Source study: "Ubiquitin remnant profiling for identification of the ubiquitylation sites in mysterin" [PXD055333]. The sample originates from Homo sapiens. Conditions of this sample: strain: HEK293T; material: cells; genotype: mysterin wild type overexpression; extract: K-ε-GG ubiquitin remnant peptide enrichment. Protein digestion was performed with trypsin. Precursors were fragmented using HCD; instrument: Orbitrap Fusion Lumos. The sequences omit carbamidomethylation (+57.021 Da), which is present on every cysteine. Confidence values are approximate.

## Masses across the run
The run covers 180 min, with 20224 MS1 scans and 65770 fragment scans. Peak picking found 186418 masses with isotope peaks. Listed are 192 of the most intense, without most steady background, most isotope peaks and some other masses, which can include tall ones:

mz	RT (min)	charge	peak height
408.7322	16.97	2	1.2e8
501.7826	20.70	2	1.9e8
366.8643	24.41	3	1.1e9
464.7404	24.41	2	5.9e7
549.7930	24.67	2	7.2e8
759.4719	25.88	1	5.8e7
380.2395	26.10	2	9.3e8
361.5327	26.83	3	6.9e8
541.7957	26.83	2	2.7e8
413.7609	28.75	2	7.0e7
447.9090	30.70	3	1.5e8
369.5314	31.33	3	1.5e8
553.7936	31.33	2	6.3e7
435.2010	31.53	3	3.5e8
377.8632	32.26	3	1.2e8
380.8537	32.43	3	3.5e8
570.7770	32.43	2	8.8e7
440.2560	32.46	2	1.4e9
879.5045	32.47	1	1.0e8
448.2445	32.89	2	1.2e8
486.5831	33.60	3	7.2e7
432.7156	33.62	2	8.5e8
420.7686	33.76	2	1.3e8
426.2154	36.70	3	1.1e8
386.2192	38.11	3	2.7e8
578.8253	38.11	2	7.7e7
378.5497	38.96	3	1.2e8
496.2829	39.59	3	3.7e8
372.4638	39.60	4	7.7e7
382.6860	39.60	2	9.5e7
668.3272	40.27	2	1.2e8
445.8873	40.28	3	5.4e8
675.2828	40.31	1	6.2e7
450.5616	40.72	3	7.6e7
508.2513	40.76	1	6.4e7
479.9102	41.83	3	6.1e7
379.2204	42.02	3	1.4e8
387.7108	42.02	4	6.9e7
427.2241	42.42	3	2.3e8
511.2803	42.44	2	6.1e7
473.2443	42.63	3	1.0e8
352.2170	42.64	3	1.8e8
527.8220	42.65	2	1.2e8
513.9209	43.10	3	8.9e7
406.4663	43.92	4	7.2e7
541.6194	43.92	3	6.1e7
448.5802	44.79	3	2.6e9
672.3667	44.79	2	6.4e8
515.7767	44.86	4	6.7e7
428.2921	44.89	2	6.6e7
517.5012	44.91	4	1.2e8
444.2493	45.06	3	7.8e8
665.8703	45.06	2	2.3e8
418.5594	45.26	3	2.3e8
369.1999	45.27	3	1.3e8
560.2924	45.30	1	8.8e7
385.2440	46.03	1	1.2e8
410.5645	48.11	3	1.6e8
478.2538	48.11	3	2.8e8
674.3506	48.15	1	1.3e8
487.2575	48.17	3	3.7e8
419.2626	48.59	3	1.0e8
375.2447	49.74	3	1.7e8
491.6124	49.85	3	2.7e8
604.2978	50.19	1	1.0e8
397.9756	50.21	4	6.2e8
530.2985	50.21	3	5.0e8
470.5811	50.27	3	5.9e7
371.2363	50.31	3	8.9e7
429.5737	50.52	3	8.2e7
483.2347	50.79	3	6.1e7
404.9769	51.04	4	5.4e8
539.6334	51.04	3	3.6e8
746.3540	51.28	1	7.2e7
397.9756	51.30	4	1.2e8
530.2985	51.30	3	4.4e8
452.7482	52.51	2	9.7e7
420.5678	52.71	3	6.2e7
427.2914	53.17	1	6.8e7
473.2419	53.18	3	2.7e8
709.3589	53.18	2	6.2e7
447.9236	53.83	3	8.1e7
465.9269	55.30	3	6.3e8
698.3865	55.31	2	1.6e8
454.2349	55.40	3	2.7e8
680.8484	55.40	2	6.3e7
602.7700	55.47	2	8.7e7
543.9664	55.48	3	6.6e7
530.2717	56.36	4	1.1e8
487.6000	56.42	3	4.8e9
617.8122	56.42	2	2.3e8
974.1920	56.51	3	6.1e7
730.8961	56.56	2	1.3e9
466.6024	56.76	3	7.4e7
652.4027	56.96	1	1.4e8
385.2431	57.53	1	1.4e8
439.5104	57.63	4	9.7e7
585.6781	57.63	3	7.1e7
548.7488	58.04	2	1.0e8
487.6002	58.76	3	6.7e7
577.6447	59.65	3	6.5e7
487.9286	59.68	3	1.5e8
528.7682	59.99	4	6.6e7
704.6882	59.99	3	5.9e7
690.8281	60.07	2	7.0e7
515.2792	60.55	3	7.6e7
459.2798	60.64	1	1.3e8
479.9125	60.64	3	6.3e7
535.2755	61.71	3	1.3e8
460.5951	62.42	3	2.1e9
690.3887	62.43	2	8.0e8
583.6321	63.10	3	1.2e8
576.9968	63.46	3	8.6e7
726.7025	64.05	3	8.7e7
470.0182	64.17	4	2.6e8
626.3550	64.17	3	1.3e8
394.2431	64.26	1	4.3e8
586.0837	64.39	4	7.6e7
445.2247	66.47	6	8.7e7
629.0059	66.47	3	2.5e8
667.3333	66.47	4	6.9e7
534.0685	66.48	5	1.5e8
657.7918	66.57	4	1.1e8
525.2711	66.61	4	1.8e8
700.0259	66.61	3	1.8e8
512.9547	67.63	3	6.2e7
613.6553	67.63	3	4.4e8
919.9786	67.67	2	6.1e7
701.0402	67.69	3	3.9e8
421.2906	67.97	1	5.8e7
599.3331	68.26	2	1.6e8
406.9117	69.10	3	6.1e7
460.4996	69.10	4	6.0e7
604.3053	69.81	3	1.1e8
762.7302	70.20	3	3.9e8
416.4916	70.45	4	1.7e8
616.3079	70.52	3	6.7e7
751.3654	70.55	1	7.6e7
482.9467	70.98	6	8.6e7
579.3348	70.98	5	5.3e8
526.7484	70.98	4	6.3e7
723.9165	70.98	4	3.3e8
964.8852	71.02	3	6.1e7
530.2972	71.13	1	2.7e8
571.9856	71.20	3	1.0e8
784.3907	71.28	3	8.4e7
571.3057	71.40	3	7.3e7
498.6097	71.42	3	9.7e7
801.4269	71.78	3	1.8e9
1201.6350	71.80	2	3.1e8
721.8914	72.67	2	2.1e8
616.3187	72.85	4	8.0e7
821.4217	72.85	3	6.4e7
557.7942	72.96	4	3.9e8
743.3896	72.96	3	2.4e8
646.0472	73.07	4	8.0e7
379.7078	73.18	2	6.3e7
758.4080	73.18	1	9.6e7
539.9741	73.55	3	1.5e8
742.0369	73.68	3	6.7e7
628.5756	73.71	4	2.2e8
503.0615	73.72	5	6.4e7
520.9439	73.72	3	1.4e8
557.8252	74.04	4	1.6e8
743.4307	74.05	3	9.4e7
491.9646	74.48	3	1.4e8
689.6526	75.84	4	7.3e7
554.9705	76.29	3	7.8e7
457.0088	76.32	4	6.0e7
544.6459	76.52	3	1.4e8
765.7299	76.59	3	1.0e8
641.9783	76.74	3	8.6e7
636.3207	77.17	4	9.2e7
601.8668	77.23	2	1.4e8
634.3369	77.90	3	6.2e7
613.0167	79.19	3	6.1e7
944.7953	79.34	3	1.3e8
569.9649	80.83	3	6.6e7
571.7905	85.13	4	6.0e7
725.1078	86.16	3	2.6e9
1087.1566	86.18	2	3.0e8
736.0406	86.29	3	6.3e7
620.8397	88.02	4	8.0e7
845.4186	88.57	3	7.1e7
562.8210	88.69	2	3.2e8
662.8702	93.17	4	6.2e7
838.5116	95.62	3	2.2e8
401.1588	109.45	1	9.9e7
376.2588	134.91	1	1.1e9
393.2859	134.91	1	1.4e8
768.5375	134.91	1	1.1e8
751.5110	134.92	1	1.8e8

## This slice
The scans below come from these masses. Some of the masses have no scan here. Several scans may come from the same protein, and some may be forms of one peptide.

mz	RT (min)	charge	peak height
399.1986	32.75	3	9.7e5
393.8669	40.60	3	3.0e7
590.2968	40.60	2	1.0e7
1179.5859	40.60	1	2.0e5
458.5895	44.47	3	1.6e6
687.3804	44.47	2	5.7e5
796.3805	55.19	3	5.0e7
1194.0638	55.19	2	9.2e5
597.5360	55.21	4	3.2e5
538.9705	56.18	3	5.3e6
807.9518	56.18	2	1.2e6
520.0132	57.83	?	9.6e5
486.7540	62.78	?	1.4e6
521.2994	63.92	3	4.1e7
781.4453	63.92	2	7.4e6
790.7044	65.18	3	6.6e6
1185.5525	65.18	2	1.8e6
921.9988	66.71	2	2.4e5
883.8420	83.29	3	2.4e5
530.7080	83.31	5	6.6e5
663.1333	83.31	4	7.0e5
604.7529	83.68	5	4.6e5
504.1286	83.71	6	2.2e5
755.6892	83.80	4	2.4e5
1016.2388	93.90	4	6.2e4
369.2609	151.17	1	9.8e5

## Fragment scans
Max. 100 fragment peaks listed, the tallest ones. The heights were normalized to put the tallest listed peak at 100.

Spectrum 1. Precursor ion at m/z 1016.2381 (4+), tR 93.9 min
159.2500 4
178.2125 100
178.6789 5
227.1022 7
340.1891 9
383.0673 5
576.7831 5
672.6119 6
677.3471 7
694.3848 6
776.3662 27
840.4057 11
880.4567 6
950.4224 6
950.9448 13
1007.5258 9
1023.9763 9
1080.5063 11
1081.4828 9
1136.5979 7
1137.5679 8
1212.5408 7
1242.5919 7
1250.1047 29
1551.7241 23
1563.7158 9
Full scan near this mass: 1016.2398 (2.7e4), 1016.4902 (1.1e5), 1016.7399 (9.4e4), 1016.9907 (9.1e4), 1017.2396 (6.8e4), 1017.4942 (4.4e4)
Putative peptide: QILQQTFFEGDQQPEIIFGSGFPK(gg)DQEYTQLCR, good, 90%
Fragment annotation:
y20 2+	1250.1047
y11 2+	776.3662
y11	1551.7241
y17 2+	1080.5063
y6	840.4057
int. PEI	340.1891
y16 2+	1023.9763
b13	1563.7158
int. PE	227.1022
y5	677.3471
y9	1212.5408
y15 2+	950.4224
b6-H2O	694.3848

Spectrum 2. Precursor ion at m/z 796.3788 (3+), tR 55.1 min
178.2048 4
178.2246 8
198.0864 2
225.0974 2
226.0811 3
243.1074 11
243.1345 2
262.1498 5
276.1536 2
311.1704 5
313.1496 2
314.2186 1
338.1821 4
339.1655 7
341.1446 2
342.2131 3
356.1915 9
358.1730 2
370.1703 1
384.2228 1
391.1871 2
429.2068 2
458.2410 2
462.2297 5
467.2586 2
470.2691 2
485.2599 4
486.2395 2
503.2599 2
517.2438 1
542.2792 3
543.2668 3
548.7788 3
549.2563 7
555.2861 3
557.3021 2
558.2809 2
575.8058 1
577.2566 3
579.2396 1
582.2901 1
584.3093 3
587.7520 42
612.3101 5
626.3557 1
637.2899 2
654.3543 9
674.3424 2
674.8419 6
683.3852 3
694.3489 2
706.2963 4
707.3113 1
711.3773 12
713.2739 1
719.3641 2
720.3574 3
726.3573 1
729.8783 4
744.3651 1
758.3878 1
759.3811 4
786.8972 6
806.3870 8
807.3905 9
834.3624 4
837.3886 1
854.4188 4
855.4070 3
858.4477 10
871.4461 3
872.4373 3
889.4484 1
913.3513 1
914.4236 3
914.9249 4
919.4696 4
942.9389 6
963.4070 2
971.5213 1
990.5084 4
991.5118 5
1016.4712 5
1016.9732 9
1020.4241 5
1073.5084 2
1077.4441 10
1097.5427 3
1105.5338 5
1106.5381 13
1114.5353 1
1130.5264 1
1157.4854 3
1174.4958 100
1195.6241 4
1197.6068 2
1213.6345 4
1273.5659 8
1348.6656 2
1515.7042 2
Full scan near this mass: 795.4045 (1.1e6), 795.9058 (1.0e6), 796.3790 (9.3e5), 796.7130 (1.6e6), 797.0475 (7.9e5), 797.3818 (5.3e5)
Putative peptide: QNIFGPSQK(gg)VPGGEQEDAESR, firm, 99%
Fragment annotation:
y11	1174.4958
y11 2+	587.7520
b2	243.1074
y10	1077.4441
b3	356.1915
y18 2+ isotope	1016.9732
int. PSQK(gg)V	654.3543
y12	1273.5659
b3-NH3	339.1655
y17 2+	942.9389
y18 2+	1016.4712
y4	462.2297
y2	262.1498
y9	1020.4241
int. VPGG	311.1704
y16 2+ isotope	914.9249
b10	1213.6345
b10-H2O	1195.6241
y7	834.3624
y6	706.2963
b3-H2O	338.1821
b8-H2O	854.4188
b8-NH3	855.4070
b2-NH3	226.0811
y16 2+	914.4236
int. K(gg)V	342.2131
y5	577.2566
b8	872.4373
y11-NH3	1157.4854
b5-H2O	542.2792
b9-H2O 2+	548.7788
int. PSQK(gg)	555.2861
b9-NH3	1097.5427
int. PSQ	313.1496
b4	503.2599
y13	1515.7042
b2-H2O	225.0974
y12 2+	637.2899
b4-NH3	486.2395
y8	963.4070
int. QK(gg)V	470.2691
y3	391.1871
int. PGGE	341.1446
int. SQK(gg)V	557.3021
int. GPSQ	370.1703
y11-NH3 2+	579.2396
b7	744.3651
int. K(gg)V-CO	314.2186
b7-H2O	726.3573

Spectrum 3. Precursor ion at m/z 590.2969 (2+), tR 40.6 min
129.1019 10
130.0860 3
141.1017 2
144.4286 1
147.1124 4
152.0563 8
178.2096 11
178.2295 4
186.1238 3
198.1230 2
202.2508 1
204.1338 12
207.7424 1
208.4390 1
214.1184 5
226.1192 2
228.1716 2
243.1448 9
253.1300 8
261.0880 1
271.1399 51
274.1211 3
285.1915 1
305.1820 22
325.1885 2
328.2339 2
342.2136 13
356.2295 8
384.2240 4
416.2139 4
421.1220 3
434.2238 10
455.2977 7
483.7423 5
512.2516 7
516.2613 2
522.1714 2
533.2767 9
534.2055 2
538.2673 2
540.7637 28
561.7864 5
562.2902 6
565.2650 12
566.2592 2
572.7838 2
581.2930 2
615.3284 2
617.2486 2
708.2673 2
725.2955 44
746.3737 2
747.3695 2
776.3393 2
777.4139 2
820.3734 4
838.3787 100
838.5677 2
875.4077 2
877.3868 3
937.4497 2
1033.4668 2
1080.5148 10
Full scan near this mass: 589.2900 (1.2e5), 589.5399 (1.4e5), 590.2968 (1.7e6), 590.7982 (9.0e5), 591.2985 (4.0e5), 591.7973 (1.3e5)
Putative peptide: VK(gg)ICMETGK, firm, 99%
Fragment annotation:
y7	838.3787
y6	725.2955
y8 2+	540.7637
y3	305.1820
b2	342.2136
y2	204.1338
y5	565.2650
y8	1080.5148
y1-H2O	129.1019
y4	434.2238
int. K(gg)I	356.2295
b3	455.2977
y1	147.1124
y4-H2O	416.2139
y7-H2O	820.3734
y1-NH3	130.0860
y2-H2O	186.1238
int. IC	274.1211
int. CME	421.1220
y6-NH3	708.2673
int. CMET	522.1714
b5	746.3737
int. K(gg)IC	516.2613
p-H2O 2+	581.2930
int. ICME	534.2055
b6	875.4077
b2-NH3	325.1885
int. K(gg)I-CO	328.2339
b4	615.3284
int. ME	261.0880

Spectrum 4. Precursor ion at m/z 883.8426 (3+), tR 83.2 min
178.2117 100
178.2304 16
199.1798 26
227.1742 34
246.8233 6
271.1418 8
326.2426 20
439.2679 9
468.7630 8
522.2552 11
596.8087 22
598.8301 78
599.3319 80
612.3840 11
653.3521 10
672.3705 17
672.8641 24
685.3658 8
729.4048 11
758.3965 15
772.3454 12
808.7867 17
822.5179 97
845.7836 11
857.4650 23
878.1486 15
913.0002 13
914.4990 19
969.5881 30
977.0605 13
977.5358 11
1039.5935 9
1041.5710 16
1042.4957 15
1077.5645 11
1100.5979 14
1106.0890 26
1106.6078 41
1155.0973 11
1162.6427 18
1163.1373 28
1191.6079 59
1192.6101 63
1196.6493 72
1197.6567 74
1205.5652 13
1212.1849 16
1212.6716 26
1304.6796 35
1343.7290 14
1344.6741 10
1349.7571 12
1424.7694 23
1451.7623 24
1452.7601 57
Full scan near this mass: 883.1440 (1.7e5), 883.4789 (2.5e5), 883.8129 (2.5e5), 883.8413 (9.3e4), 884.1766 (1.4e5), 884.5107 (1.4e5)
Putative peptide: LIVIEEKDVVYK(gg)HFPIPLINR, good, 85%; alternatively LIVIEEK(gg)DVVYKHFPIPLINR, speculative, 10%
Same sequence; the site is what is uncertain.
Fragment annotation for the first candidate:
y7	822.5179
b2	227.1742
y8	969.5881
y18 2+ isotope	1163.1373
a2	199.1798
y17 2+	1106.0890
b3	326.2426
b14 2+	914.4990
y18 2+	1162.6427
y19 2+	1212.1849
y16 2+	1041.5710
y14 2+	913.0002
y15 2+	977.0605
y5	612.3840
b9	1039.5935

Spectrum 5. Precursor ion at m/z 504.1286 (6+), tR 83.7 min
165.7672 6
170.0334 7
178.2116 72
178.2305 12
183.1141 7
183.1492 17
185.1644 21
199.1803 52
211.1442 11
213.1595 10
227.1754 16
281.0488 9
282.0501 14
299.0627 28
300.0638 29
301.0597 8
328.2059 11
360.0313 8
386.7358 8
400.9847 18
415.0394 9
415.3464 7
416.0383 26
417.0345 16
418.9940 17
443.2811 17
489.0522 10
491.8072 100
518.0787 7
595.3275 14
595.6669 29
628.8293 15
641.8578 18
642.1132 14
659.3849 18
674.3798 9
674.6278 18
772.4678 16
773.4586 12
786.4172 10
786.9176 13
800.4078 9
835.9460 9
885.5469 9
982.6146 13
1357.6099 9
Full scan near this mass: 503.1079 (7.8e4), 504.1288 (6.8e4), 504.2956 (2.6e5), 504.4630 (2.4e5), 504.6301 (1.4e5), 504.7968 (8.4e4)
Putative peptide: LIVIEEK(gg)DVVYKHFPIPLINRLEK, tentative, 40%; alternatively LIVIEEKDVVYK(gg)HFPIPLINRLEK, speculative, 20%; alternatively another sequence or form, tentative, 40%
Same sequence; the site is what is uncertain.
Fragment annotation for the first candidate:
y8 2+	491.8072
a2	199.1803
y5	659.3849
y7 2+	443.2811
y6	772.4678
b2	227.1754
y8	982.6146
y8 3+	328.2059
y7	885.5469
y6 2+	386.7358

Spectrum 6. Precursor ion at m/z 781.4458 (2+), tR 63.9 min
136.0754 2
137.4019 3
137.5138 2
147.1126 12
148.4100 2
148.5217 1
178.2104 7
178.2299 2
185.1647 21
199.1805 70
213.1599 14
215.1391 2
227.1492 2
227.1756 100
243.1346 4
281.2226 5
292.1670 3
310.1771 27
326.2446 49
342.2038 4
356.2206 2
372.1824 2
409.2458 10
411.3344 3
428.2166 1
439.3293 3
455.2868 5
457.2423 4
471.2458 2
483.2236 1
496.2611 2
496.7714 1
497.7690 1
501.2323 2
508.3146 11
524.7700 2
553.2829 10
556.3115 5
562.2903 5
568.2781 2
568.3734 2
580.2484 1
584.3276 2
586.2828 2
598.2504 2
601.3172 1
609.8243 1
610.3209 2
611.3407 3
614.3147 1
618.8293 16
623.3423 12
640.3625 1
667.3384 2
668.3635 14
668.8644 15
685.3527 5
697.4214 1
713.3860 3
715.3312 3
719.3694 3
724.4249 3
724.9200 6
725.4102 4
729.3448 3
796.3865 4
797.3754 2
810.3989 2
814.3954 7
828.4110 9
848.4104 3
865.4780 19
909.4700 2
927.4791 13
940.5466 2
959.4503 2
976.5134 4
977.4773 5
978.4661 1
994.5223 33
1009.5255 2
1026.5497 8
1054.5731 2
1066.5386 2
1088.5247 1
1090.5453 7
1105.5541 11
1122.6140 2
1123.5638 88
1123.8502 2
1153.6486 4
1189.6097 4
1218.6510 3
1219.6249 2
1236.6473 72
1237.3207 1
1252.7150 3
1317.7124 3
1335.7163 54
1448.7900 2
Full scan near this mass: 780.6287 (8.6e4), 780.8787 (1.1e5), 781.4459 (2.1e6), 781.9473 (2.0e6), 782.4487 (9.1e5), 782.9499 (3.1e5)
Against scan 4, the neutral mass is about 1087.63 Da lighter. Shared peaks include scan 4's b2 and b3. Shifted by that mass, divided by the ion's charge: scan 4's y16 2+ to 497.7690 (y7 2+ here), y18 2+ to 618.8293 (y9 2+ here), y19 2+ to 668.3635 (y10 2+ here).
Putative peptide: LIVIEEK(gg)DVVYK, firm, 99%
Fragment annotation:
b2	227.1756
y8	1123.5638
y9	1236.6473
a2	199.1805
y10	1335.7163
b3	326.2446
y7	994.5223
y2	310.1771
int. IV-CO	185.1647
y6	865.4780
y9 2+	618.8293
y10 2+ isotope	668.8644
int. IV	213.1599
y10 2+	668.3635
y5	623.3423
y1	147.1126
y4	508.3146
y8-H2O	1105.5541
y3	409.2458
y8-H2O 2+	553.2829
y8 2+	562.2903
int. K(gg)DVV	556.3115
int. IVIE	455.2868
int. VIE	342.2038
int. K(gg)DV	457.2423
y7-H2O	976.5134
int. IE	243.1346
b9	1153.6486
b4	439.3293
y10-H2O	1317.7124
a4	411.3344
b10	1252.7150
y9-H2O	1218.6510
y2-H2O	292.1670
b5	568.3734
int. EEK(gg)	501.2323
imm Y	136.0754
b8	1054.5731
int. IE-CO	215.1391
int. EK(gg)DV	586.2828
y11	1448.7900
int. VIEE	471.2458
y9-NH3	1219.6249
y9-NH3 2+	610.3209
y9-H2O 2+	609.8243
int. EEK(gg)-H2O	483.2236
b6	697.4214
y7 2+	497.7690
int. IEEK(gg)	614.3147

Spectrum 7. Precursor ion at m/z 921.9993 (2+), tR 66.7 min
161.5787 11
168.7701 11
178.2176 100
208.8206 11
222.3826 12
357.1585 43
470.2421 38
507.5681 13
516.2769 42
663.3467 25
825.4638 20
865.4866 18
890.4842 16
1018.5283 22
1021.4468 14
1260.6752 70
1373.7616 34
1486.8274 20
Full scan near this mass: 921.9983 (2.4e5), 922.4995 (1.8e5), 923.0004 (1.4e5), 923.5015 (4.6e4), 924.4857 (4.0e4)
Putative peptide: PMQLIK(gg)QNIFGPSQK, firm, 99%
Fragment annotation:
y10	1260.6752
b3	357.1585
y5	516.2769
b4	470.2421
y11	1373.7616
y6	663.3467
y9	1018.5283
b6	825.4638
y12	1486.8274
y8	890.4842

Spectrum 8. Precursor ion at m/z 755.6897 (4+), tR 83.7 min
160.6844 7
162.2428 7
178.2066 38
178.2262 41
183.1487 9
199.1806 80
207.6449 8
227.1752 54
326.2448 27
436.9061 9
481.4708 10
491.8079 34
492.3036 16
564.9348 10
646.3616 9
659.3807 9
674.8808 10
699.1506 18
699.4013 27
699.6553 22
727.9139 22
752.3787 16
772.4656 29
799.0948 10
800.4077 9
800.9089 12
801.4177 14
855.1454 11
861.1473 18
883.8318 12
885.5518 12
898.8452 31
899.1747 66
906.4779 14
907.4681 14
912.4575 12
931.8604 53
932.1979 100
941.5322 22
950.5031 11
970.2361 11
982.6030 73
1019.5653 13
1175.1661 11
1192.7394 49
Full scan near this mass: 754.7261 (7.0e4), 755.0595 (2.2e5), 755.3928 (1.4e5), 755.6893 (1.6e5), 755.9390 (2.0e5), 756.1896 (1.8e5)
Against scan 4, the neutral mass is about 370.22 Da heavier. The peaks in common include that scan's b2 and b3. Shifted by that mass: scan 4's y5 to 982.6030 (y8 here), y7 to 1192.7394 (y10 here).
Putative peptide: LIVIEEKDVVYK(gg)HFPIPLINRLEK, fair, 80%; alternatively LIVIEEK(gg)DVVYKHFPIPLINRLEK, speculative, 5%
Same sequence; the site is what is uncertain.
Fragment annotation for the first candidate:
y22 3+ isotope	932.1979
a2	199.1806
y8	982.6030
y21 3+ isotope	899.1747
b2	227.1752
y22 3+	931.8604
y10	1192.7394
y8 2+	491.8079
y21 3+	898.8452
y6	772.4656
b3	326.2448
y22 4+ isotope	699.4013
y22 4+ 2nd isotope	699.6553
y14 2+	941.5322
y20 3+	861.1473
y22 4+	699.1506
b16 2+	1019.5653
y7	885.5518
y5	659.3807

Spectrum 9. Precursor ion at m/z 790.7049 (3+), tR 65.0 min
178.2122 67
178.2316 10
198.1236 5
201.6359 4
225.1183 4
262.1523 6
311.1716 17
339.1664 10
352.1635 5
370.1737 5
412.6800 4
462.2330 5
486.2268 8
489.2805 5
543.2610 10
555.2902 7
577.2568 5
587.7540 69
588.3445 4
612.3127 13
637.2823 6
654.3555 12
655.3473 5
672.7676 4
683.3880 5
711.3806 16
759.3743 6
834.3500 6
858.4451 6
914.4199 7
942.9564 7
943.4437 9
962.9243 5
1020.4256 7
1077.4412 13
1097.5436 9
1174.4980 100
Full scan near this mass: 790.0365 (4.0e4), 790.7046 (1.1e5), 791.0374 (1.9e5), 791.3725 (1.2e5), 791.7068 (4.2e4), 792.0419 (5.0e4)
Relative to scan 2, the neutral mass is about 17.02 Da lighter. Shared peaks include scan 2's y7, y9, y10, y11, y11 2+, y12 2+, y16 2+ and y17 2+. Shifted by that mass: that scan's b3 to 339.1664, b4 to 486.2268.
Putative peptide: (pyro)-QNIFGPSQK(gg)VPGGEQEDAESR, firm, 99%
Fragment annotation:
y11	1174.4980
y11 2+	587.7540
a3	311.1716
y10	1077.4412
int. PSQK(gg)V	654.3555
b5	543.2610
b3	339.1664
b9	1097.5436
b4	486.2268
y9	1020.4256
y17 2+	942.9564
y16 2+	914.4199
int. PSQK(gg)	555.2902
y2	262.1523
y12 2+	637.2823
y7	834.3500
int. GPSQ	370.1737
y5	577.2568
y4	462.2330

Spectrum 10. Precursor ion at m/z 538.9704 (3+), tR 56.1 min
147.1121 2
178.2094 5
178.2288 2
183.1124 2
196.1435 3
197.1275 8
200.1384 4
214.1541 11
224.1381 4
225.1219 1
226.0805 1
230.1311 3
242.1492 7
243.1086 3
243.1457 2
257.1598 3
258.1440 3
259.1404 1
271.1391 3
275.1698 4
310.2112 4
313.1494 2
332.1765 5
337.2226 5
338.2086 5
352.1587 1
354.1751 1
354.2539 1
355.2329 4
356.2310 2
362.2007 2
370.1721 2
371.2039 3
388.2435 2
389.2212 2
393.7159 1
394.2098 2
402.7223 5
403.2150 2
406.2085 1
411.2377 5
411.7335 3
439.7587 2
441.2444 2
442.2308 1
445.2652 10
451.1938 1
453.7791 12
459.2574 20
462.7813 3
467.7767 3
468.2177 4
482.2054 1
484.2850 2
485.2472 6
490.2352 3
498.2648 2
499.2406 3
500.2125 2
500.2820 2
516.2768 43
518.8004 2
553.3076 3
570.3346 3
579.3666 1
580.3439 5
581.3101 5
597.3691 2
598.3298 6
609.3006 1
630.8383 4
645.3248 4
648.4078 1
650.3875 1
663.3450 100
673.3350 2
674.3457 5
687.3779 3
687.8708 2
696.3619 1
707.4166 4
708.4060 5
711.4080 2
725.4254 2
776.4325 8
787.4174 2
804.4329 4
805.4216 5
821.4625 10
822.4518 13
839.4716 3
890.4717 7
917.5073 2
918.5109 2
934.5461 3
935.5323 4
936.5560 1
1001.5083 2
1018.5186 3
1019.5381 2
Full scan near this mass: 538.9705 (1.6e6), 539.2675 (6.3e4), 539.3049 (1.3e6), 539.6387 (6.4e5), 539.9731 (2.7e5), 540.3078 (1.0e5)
Against scan 7, the neutral mass is about 228.09 Da lighter. Recurring here: that scan's y5, y6, y8 and y9. Shifted by that mass: that scan's b4 to 242.1492 (b2 here), b6 to 597.3691 (b4 here).
Putative peptide: QLIK(gg)QNIFGPSQK, firm, 99%
Fragment annotation:
y6	663.3450
y5	516.2768
y4	459.2574
b6-NH3	822.4518
a2	214.1541
b6-H2O	821.4625
y7	776.4325
y8	890.4717
b2	242.1492
int. K(gg)QN	485.2472
int. IK(gg)QN	598.3298
y6 2+	332.1765
b3-H2O	337.2226
b6-H2O 2+	411.2377
b4-NH3	580.3439
b5-NH3	708.4060
b3-NH3	338.2086
y10 2+	630.8383
b2-H2O	224.1381
y6-H2O	645.3248
y2	275.1698
b5-H2O	707.4166
b3	355.2329
b7-NH3	935.5323
y11 2+	687.3779
b7-H2O 2+	467.7767
b7-H2O	934.5461
int. QN	243.1086
y4 2+	230.1311
y2-H2O	257.1598
int. K(gg)Q	371.2039
y2-NH3	258.1440
y9	1018.5186
b6	839.4716
y4-H2O	441.2444
y5-H2O	498.2648
int. GPSQ	370.1721
y1	147.1121
int. PSQ	313.1494
int. IK(gg)	356.2310
y3	362.2007
b5	725.4254
y9-NH3	1001.5083
b4	597.3691
int. IK(gg)Q	484.2850
b4-H2O	579.3666
b2-NH3	225.1219
y4-NH3	442.2308

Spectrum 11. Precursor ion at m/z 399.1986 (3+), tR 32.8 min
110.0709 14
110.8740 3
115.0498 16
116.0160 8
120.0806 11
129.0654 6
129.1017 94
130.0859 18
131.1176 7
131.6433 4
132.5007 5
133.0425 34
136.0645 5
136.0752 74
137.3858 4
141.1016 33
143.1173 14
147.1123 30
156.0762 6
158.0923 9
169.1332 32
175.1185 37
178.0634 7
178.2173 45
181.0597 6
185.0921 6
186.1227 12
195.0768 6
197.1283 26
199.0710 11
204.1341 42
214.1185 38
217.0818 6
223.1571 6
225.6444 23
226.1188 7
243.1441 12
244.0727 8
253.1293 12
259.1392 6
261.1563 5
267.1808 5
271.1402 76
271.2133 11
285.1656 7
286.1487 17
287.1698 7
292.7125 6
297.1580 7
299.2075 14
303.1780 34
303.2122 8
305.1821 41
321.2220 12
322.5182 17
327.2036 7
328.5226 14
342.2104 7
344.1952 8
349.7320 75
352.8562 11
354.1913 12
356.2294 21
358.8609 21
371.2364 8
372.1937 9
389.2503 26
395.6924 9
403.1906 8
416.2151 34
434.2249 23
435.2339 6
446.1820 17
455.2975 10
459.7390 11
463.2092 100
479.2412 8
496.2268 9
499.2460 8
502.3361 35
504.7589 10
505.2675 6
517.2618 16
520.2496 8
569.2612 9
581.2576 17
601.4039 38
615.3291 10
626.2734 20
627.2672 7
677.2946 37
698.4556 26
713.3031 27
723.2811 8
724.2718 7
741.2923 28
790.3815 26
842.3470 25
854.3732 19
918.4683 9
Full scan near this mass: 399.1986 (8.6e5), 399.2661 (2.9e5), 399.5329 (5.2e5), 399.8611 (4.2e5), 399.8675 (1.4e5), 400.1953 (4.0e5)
Relative to scan 3, this peptide measures about 15.99 Da heavier. The peaks in common include that scan's b2, b3, b4, y1, y2, y3 and y4. Moved by the same mass: scan 3's y5 to 581.2576, y6 to 741.2923, y7 to 854.3732.
Putative peptide: VK(gg)ICM(ox)ETGK, firm, 99%
Fragment annotation:
y1-H2O	129.1017
y2	204.1341
y3	305.1821
y6-CH4SO	677.2946
imm C(cam)	133.0425
y4-H2O	416.2151
y1	147.1123
y6	741.2923
y7-CH4SO	790.3815
y4	434.2249
y7	854.3732
y1-NH3	130.0859
y5	581.2576
y5-CH4SO	517.2618
y2-H2O	186.1227
b3	455.2975
b4	615.3291
y6-H2O	723.2811
y6-NH3	724.2718
y3-H2O	287.1698
b2	342.2104

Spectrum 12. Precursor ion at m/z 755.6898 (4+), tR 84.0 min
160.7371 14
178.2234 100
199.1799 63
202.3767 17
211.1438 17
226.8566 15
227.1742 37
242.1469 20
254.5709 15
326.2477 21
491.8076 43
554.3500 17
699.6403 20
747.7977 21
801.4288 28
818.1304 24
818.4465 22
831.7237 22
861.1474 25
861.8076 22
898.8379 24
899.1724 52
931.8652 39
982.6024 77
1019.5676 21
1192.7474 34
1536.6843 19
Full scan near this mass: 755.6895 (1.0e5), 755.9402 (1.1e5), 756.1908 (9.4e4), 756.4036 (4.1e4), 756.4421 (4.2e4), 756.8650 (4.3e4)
Putative peptide: LIVIEEK(gg)DVVYKHFPIPLINRLEK, tentative, 45%; alternatively LIVIEEKDVVYK(gg)HFPIPLINRLEK, tentative, 40%
Same sequence; the site is what is uncertain.
Fragment annotation for the first candidate:
y8	982.6024
a2	199.1799
y21 3+ isotope	899.1724
y8 2+	491.8076
y22 3+	931.8652
b2	227.1742
y10	1192.7474
y20 3+	861.1474
y21 3+	898.8379
y19 3+	818.1304
b16 2+	1019.5676
b3	326.2477
int. PI	211.1438

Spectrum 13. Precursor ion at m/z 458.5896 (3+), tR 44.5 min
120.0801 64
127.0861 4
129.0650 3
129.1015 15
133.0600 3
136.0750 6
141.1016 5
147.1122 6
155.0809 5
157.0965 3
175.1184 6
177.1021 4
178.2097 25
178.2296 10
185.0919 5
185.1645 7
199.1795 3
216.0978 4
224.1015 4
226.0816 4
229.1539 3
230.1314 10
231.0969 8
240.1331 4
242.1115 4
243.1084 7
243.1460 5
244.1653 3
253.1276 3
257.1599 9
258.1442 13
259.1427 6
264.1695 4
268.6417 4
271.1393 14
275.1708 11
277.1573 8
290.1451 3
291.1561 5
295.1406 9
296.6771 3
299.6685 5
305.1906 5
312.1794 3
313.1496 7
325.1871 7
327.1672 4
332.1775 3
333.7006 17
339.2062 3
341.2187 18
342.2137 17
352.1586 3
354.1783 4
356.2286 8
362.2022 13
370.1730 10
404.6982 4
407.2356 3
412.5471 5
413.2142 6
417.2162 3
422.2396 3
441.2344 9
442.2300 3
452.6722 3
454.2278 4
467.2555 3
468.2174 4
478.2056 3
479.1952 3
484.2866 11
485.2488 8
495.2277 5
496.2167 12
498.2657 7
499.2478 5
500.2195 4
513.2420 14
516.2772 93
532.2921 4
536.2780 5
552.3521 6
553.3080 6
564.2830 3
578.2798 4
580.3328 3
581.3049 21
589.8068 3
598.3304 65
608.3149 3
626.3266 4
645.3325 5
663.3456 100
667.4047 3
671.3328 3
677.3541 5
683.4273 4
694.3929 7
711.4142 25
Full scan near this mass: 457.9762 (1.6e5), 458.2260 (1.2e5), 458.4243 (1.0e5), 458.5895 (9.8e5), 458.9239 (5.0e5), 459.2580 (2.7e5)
Compared with scan 10, this peptide measures about 241.14 Da lighter. The peaks in common include that scan's y1, y2, y3, y4 2+, y5, y6 and y6 2+. Moved by the same mass: that scan's b4 to 356.2286 (b2 here), b5 to 484.2866 (b3 here), b6 to 598.3304 (b4 here).
Putative peptide: IK(gg)QNIFGPSQK, firm, 98%
Fragment annotation:
y6	663.3456
y5	516.2772
b4	598.3304
imm F	120.0801
b5	711.4142
b4-NH3	581.3049
y1-H2O	129.1015
y2-NH3	258.1442
y3	362.2022
y2	275.1708
b3	484.2866
int. GPSQ	370.1730
y4 2+	230.1314
y2-H2O	257.1599
int. PSQ-H2O	295.1406
int. K(gg)QN	485.2488
b2	356.2286
b5-NH3	694.3929
y5-H2O	498.2657
int. PSQ	313.1496
int. QN	243.1084
y1	147.1122
b4-NH3 2+	291.1561
int. GP	155.0809
int. PS	185.0919
y5-NH3	499.2478
b4 2+	299.6685
y6-H2O	645.3325
int. SQ	216.0978
int. GPS-H2O	224.1015
int. GP-CO	127.0861
int. GPS	242.1115
b3-NH3	467.2555
y4-NH3	442.2300
b2-NH3	339.2062
y6 2+	332.1775
int. PS-CO	157.0965

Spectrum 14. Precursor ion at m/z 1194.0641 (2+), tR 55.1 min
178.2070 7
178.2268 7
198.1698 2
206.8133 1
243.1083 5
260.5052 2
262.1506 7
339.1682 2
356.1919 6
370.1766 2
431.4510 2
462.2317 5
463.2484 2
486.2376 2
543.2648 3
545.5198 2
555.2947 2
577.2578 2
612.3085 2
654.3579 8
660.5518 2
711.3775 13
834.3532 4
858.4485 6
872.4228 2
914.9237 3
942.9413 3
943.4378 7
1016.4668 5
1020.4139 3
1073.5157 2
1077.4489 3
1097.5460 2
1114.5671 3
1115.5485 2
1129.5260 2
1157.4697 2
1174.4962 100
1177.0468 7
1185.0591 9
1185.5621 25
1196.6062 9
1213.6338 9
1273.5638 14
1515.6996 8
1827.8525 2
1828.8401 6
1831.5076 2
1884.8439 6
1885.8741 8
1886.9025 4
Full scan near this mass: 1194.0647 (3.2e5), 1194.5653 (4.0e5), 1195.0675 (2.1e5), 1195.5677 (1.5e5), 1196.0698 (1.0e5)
Same neutral mass as scan 2, in a different charge state and at about the same time. The peaks in common include that scan's y7, y9, y10, y11, y12, y13, y17 2+ and y18 2+.
Putative peptide: QNIFGPSQK(gg)VPGGEQEDAESR, firm, 99%
Fragment annotation:
y11	1174.4962
p-NH3 2+	1185.5621
y12	1273.5638
p-H2O 2+	1185.0591
b10	1213.6338
b10-NH3	1196.6062
y13	1515.6996
int. PSQK(gg)V	654.3579
y2	262.1506
y17 2+ isotope	943.4378
y17	1884.8439
b3	356.1919
y4	462.2317
b2	243.1083
y18 2+	1016.4668
y7	834.3532
y17 2+	942.9413
b9	1114.5671
y9	1020.4139
b5-NH3	543.2648
y10	1077.4489
y16	1827.8525
y5	577.2578
b4-NH3	486.2376
b9-NH3	1097.5460
y11-NH3	1157.4697
b3-NH3	339.1682
b8	872.4228

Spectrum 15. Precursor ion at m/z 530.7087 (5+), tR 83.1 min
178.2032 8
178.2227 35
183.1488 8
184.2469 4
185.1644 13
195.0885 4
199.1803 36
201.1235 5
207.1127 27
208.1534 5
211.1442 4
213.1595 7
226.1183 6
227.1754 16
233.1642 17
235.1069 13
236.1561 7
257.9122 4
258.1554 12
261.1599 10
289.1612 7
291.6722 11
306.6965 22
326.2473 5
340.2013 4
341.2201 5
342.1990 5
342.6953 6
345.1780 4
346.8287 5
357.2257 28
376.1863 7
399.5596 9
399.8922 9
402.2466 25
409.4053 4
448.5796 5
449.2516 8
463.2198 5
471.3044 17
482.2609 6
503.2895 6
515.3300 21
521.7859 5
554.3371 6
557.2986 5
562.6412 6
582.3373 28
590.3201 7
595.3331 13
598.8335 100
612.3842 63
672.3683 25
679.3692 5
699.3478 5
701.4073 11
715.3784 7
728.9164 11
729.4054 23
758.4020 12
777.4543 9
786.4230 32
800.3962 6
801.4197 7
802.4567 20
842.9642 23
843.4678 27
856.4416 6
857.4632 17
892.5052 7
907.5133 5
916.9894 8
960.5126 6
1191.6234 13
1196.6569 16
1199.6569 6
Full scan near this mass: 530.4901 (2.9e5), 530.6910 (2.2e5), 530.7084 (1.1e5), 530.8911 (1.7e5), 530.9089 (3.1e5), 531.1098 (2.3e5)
The same neutral mass as scan 4, in a different charge state and at about the same time. A modification may sit on another residue here, which would move the fragments between the two sites. Shared peaks include that scan's b2, b3 and y5.
Putative peptide: LIVIEEK(gg)DVVYKHFPIPLINR, tentative, 60%; alternatively LIVIEEKDVVYK(gg)HFPIPLINR, speculative, 30%
Same sequence; the site is what is uncertain.
Fragment annotation for the first candidate:
y5	612.3842
a2	199.1803
y3	402.2466
y5 2+	306.6965
y4	515.3300
b2	227.1754
y2	289.1612
b3	326.2473

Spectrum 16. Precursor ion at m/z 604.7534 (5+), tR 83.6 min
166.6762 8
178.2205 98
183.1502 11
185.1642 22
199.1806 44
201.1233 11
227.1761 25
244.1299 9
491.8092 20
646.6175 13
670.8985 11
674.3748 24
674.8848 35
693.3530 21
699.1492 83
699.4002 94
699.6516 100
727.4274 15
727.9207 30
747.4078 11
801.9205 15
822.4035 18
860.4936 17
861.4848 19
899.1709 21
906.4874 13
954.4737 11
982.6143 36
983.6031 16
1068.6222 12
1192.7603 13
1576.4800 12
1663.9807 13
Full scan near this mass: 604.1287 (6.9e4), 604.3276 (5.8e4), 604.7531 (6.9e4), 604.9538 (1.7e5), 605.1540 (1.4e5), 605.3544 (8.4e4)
Compared with scan 4, this peptide measures about 370.22 Da heavier. The peaks in common include that scan's b2. Shifted by that mass: scan 4's y5 to 982.6143 (y8 here), y7 to 1192.7603 (y10 here).
Putative peptide: LIVIEEK(gg)DVVYKHFPIPLINRLEK, tentative, 55%; alternatively LIVIEEKDVVYK(gg)HFPIPLINRLEK, speculative, 5%; alternatively another sequence or form, tentative, 40%
Same sequence; the site is what is uncertain.
Fragment annotation for the first candidate:
b11-H2O 2+	699.4002
a2	199.1806
y8	982.6143
b2	227.1761
y8 2+	491.8092
y16 2+	983.6031
y10	1192.7603

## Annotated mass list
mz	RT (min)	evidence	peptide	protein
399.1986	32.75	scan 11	VK(gg)ICM(ox)ETGK	RNF213
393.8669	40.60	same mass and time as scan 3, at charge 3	VK(gg)ICMETGK	RNF213
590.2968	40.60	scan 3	VK(gg)ICMETGK	RNF213
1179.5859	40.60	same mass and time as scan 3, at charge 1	VK(gg)ICMETGK	RNF213
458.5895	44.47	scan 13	IK(gg)QNIFGPSQK	RNF213
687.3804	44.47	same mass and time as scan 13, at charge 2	IK(gg)QNIFGPSQK	RNF213
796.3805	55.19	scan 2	QNIFGPSQK(gg)VPGGEQEDAESR	RNF213
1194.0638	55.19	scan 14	QNIFGPSQK(gg)VPGGEQEDAESR	RNF213
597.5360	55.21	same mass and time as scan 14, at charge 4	QNIFGPSQK(gg)VPGGEQEDAESR	RNF213
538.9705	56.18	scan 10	QLIK(gg)QNIFGPSQK	RNF213
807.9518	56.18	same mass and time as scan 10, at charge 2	QLIK(gg)QNIFGPSQK	RNF213
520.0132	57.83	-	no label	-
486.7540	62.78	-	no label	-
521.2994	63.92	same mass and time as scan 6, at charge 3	LIVIEEK(gg)DVVYK	RNF213
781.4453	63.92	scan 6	LIVIEEK(gg)DVVYK	RNF213
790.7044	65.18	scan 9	(pyro)-QNIFGPSQK(gg)VPGGEQEDAESR	RNF213
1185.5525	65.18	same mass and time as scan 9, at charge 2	(pyro)-QNIFGPSQK(gg)VPGGEQEDAESR	RNF213
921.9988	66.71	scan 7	PMQLIK(gg)QNIFGPSQK	RNF213
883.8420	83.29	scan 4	LIVIEEKDVVYK(gg)HFPIPLINR (site uncertain)	RNF213
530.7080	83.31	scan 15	LIVIEEK(gg)DVVYKHFPIPLINR (site uncertain)	RNF213
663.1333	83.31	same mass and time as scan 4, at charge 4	LIVIEEKDVVYK(gg)HFPIPLINR (site uncertain)	RNF213
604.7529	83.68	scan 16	LIVIEEK(gg)DVVYKHFPIPLINRLEK (uncertain)	RNF213, if the peptide is right
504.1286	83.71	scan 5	LIVIEEK(gg)DVVYKHFPIPLINRLEK (only a guess)	RNF213, if the peptide is right
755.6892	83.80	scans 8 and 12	LIVIEEKDVVYK(gg)HFPIPLINRLEK (site uncertain)	RNF213
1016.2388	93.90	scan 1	QILQQTFFEGDQQPEIIFGSGFPK(gg)DQEYTQLCR	RNF213
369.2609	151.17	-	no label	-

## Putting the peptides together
- Scans 1, 2, 3, 4, 6, 7, 8, 9, 10, 11, 12, 13, 14 and 15: 9 peptides of E3 ubiquitin-protein ligase RNF213 (RNF213, Q63HN8). These scans cover residues 3014-3040, 3053-3085, 3090-3098 and 3148-3171 of its 5207 residues. Scans 5 and 16 may belong here too.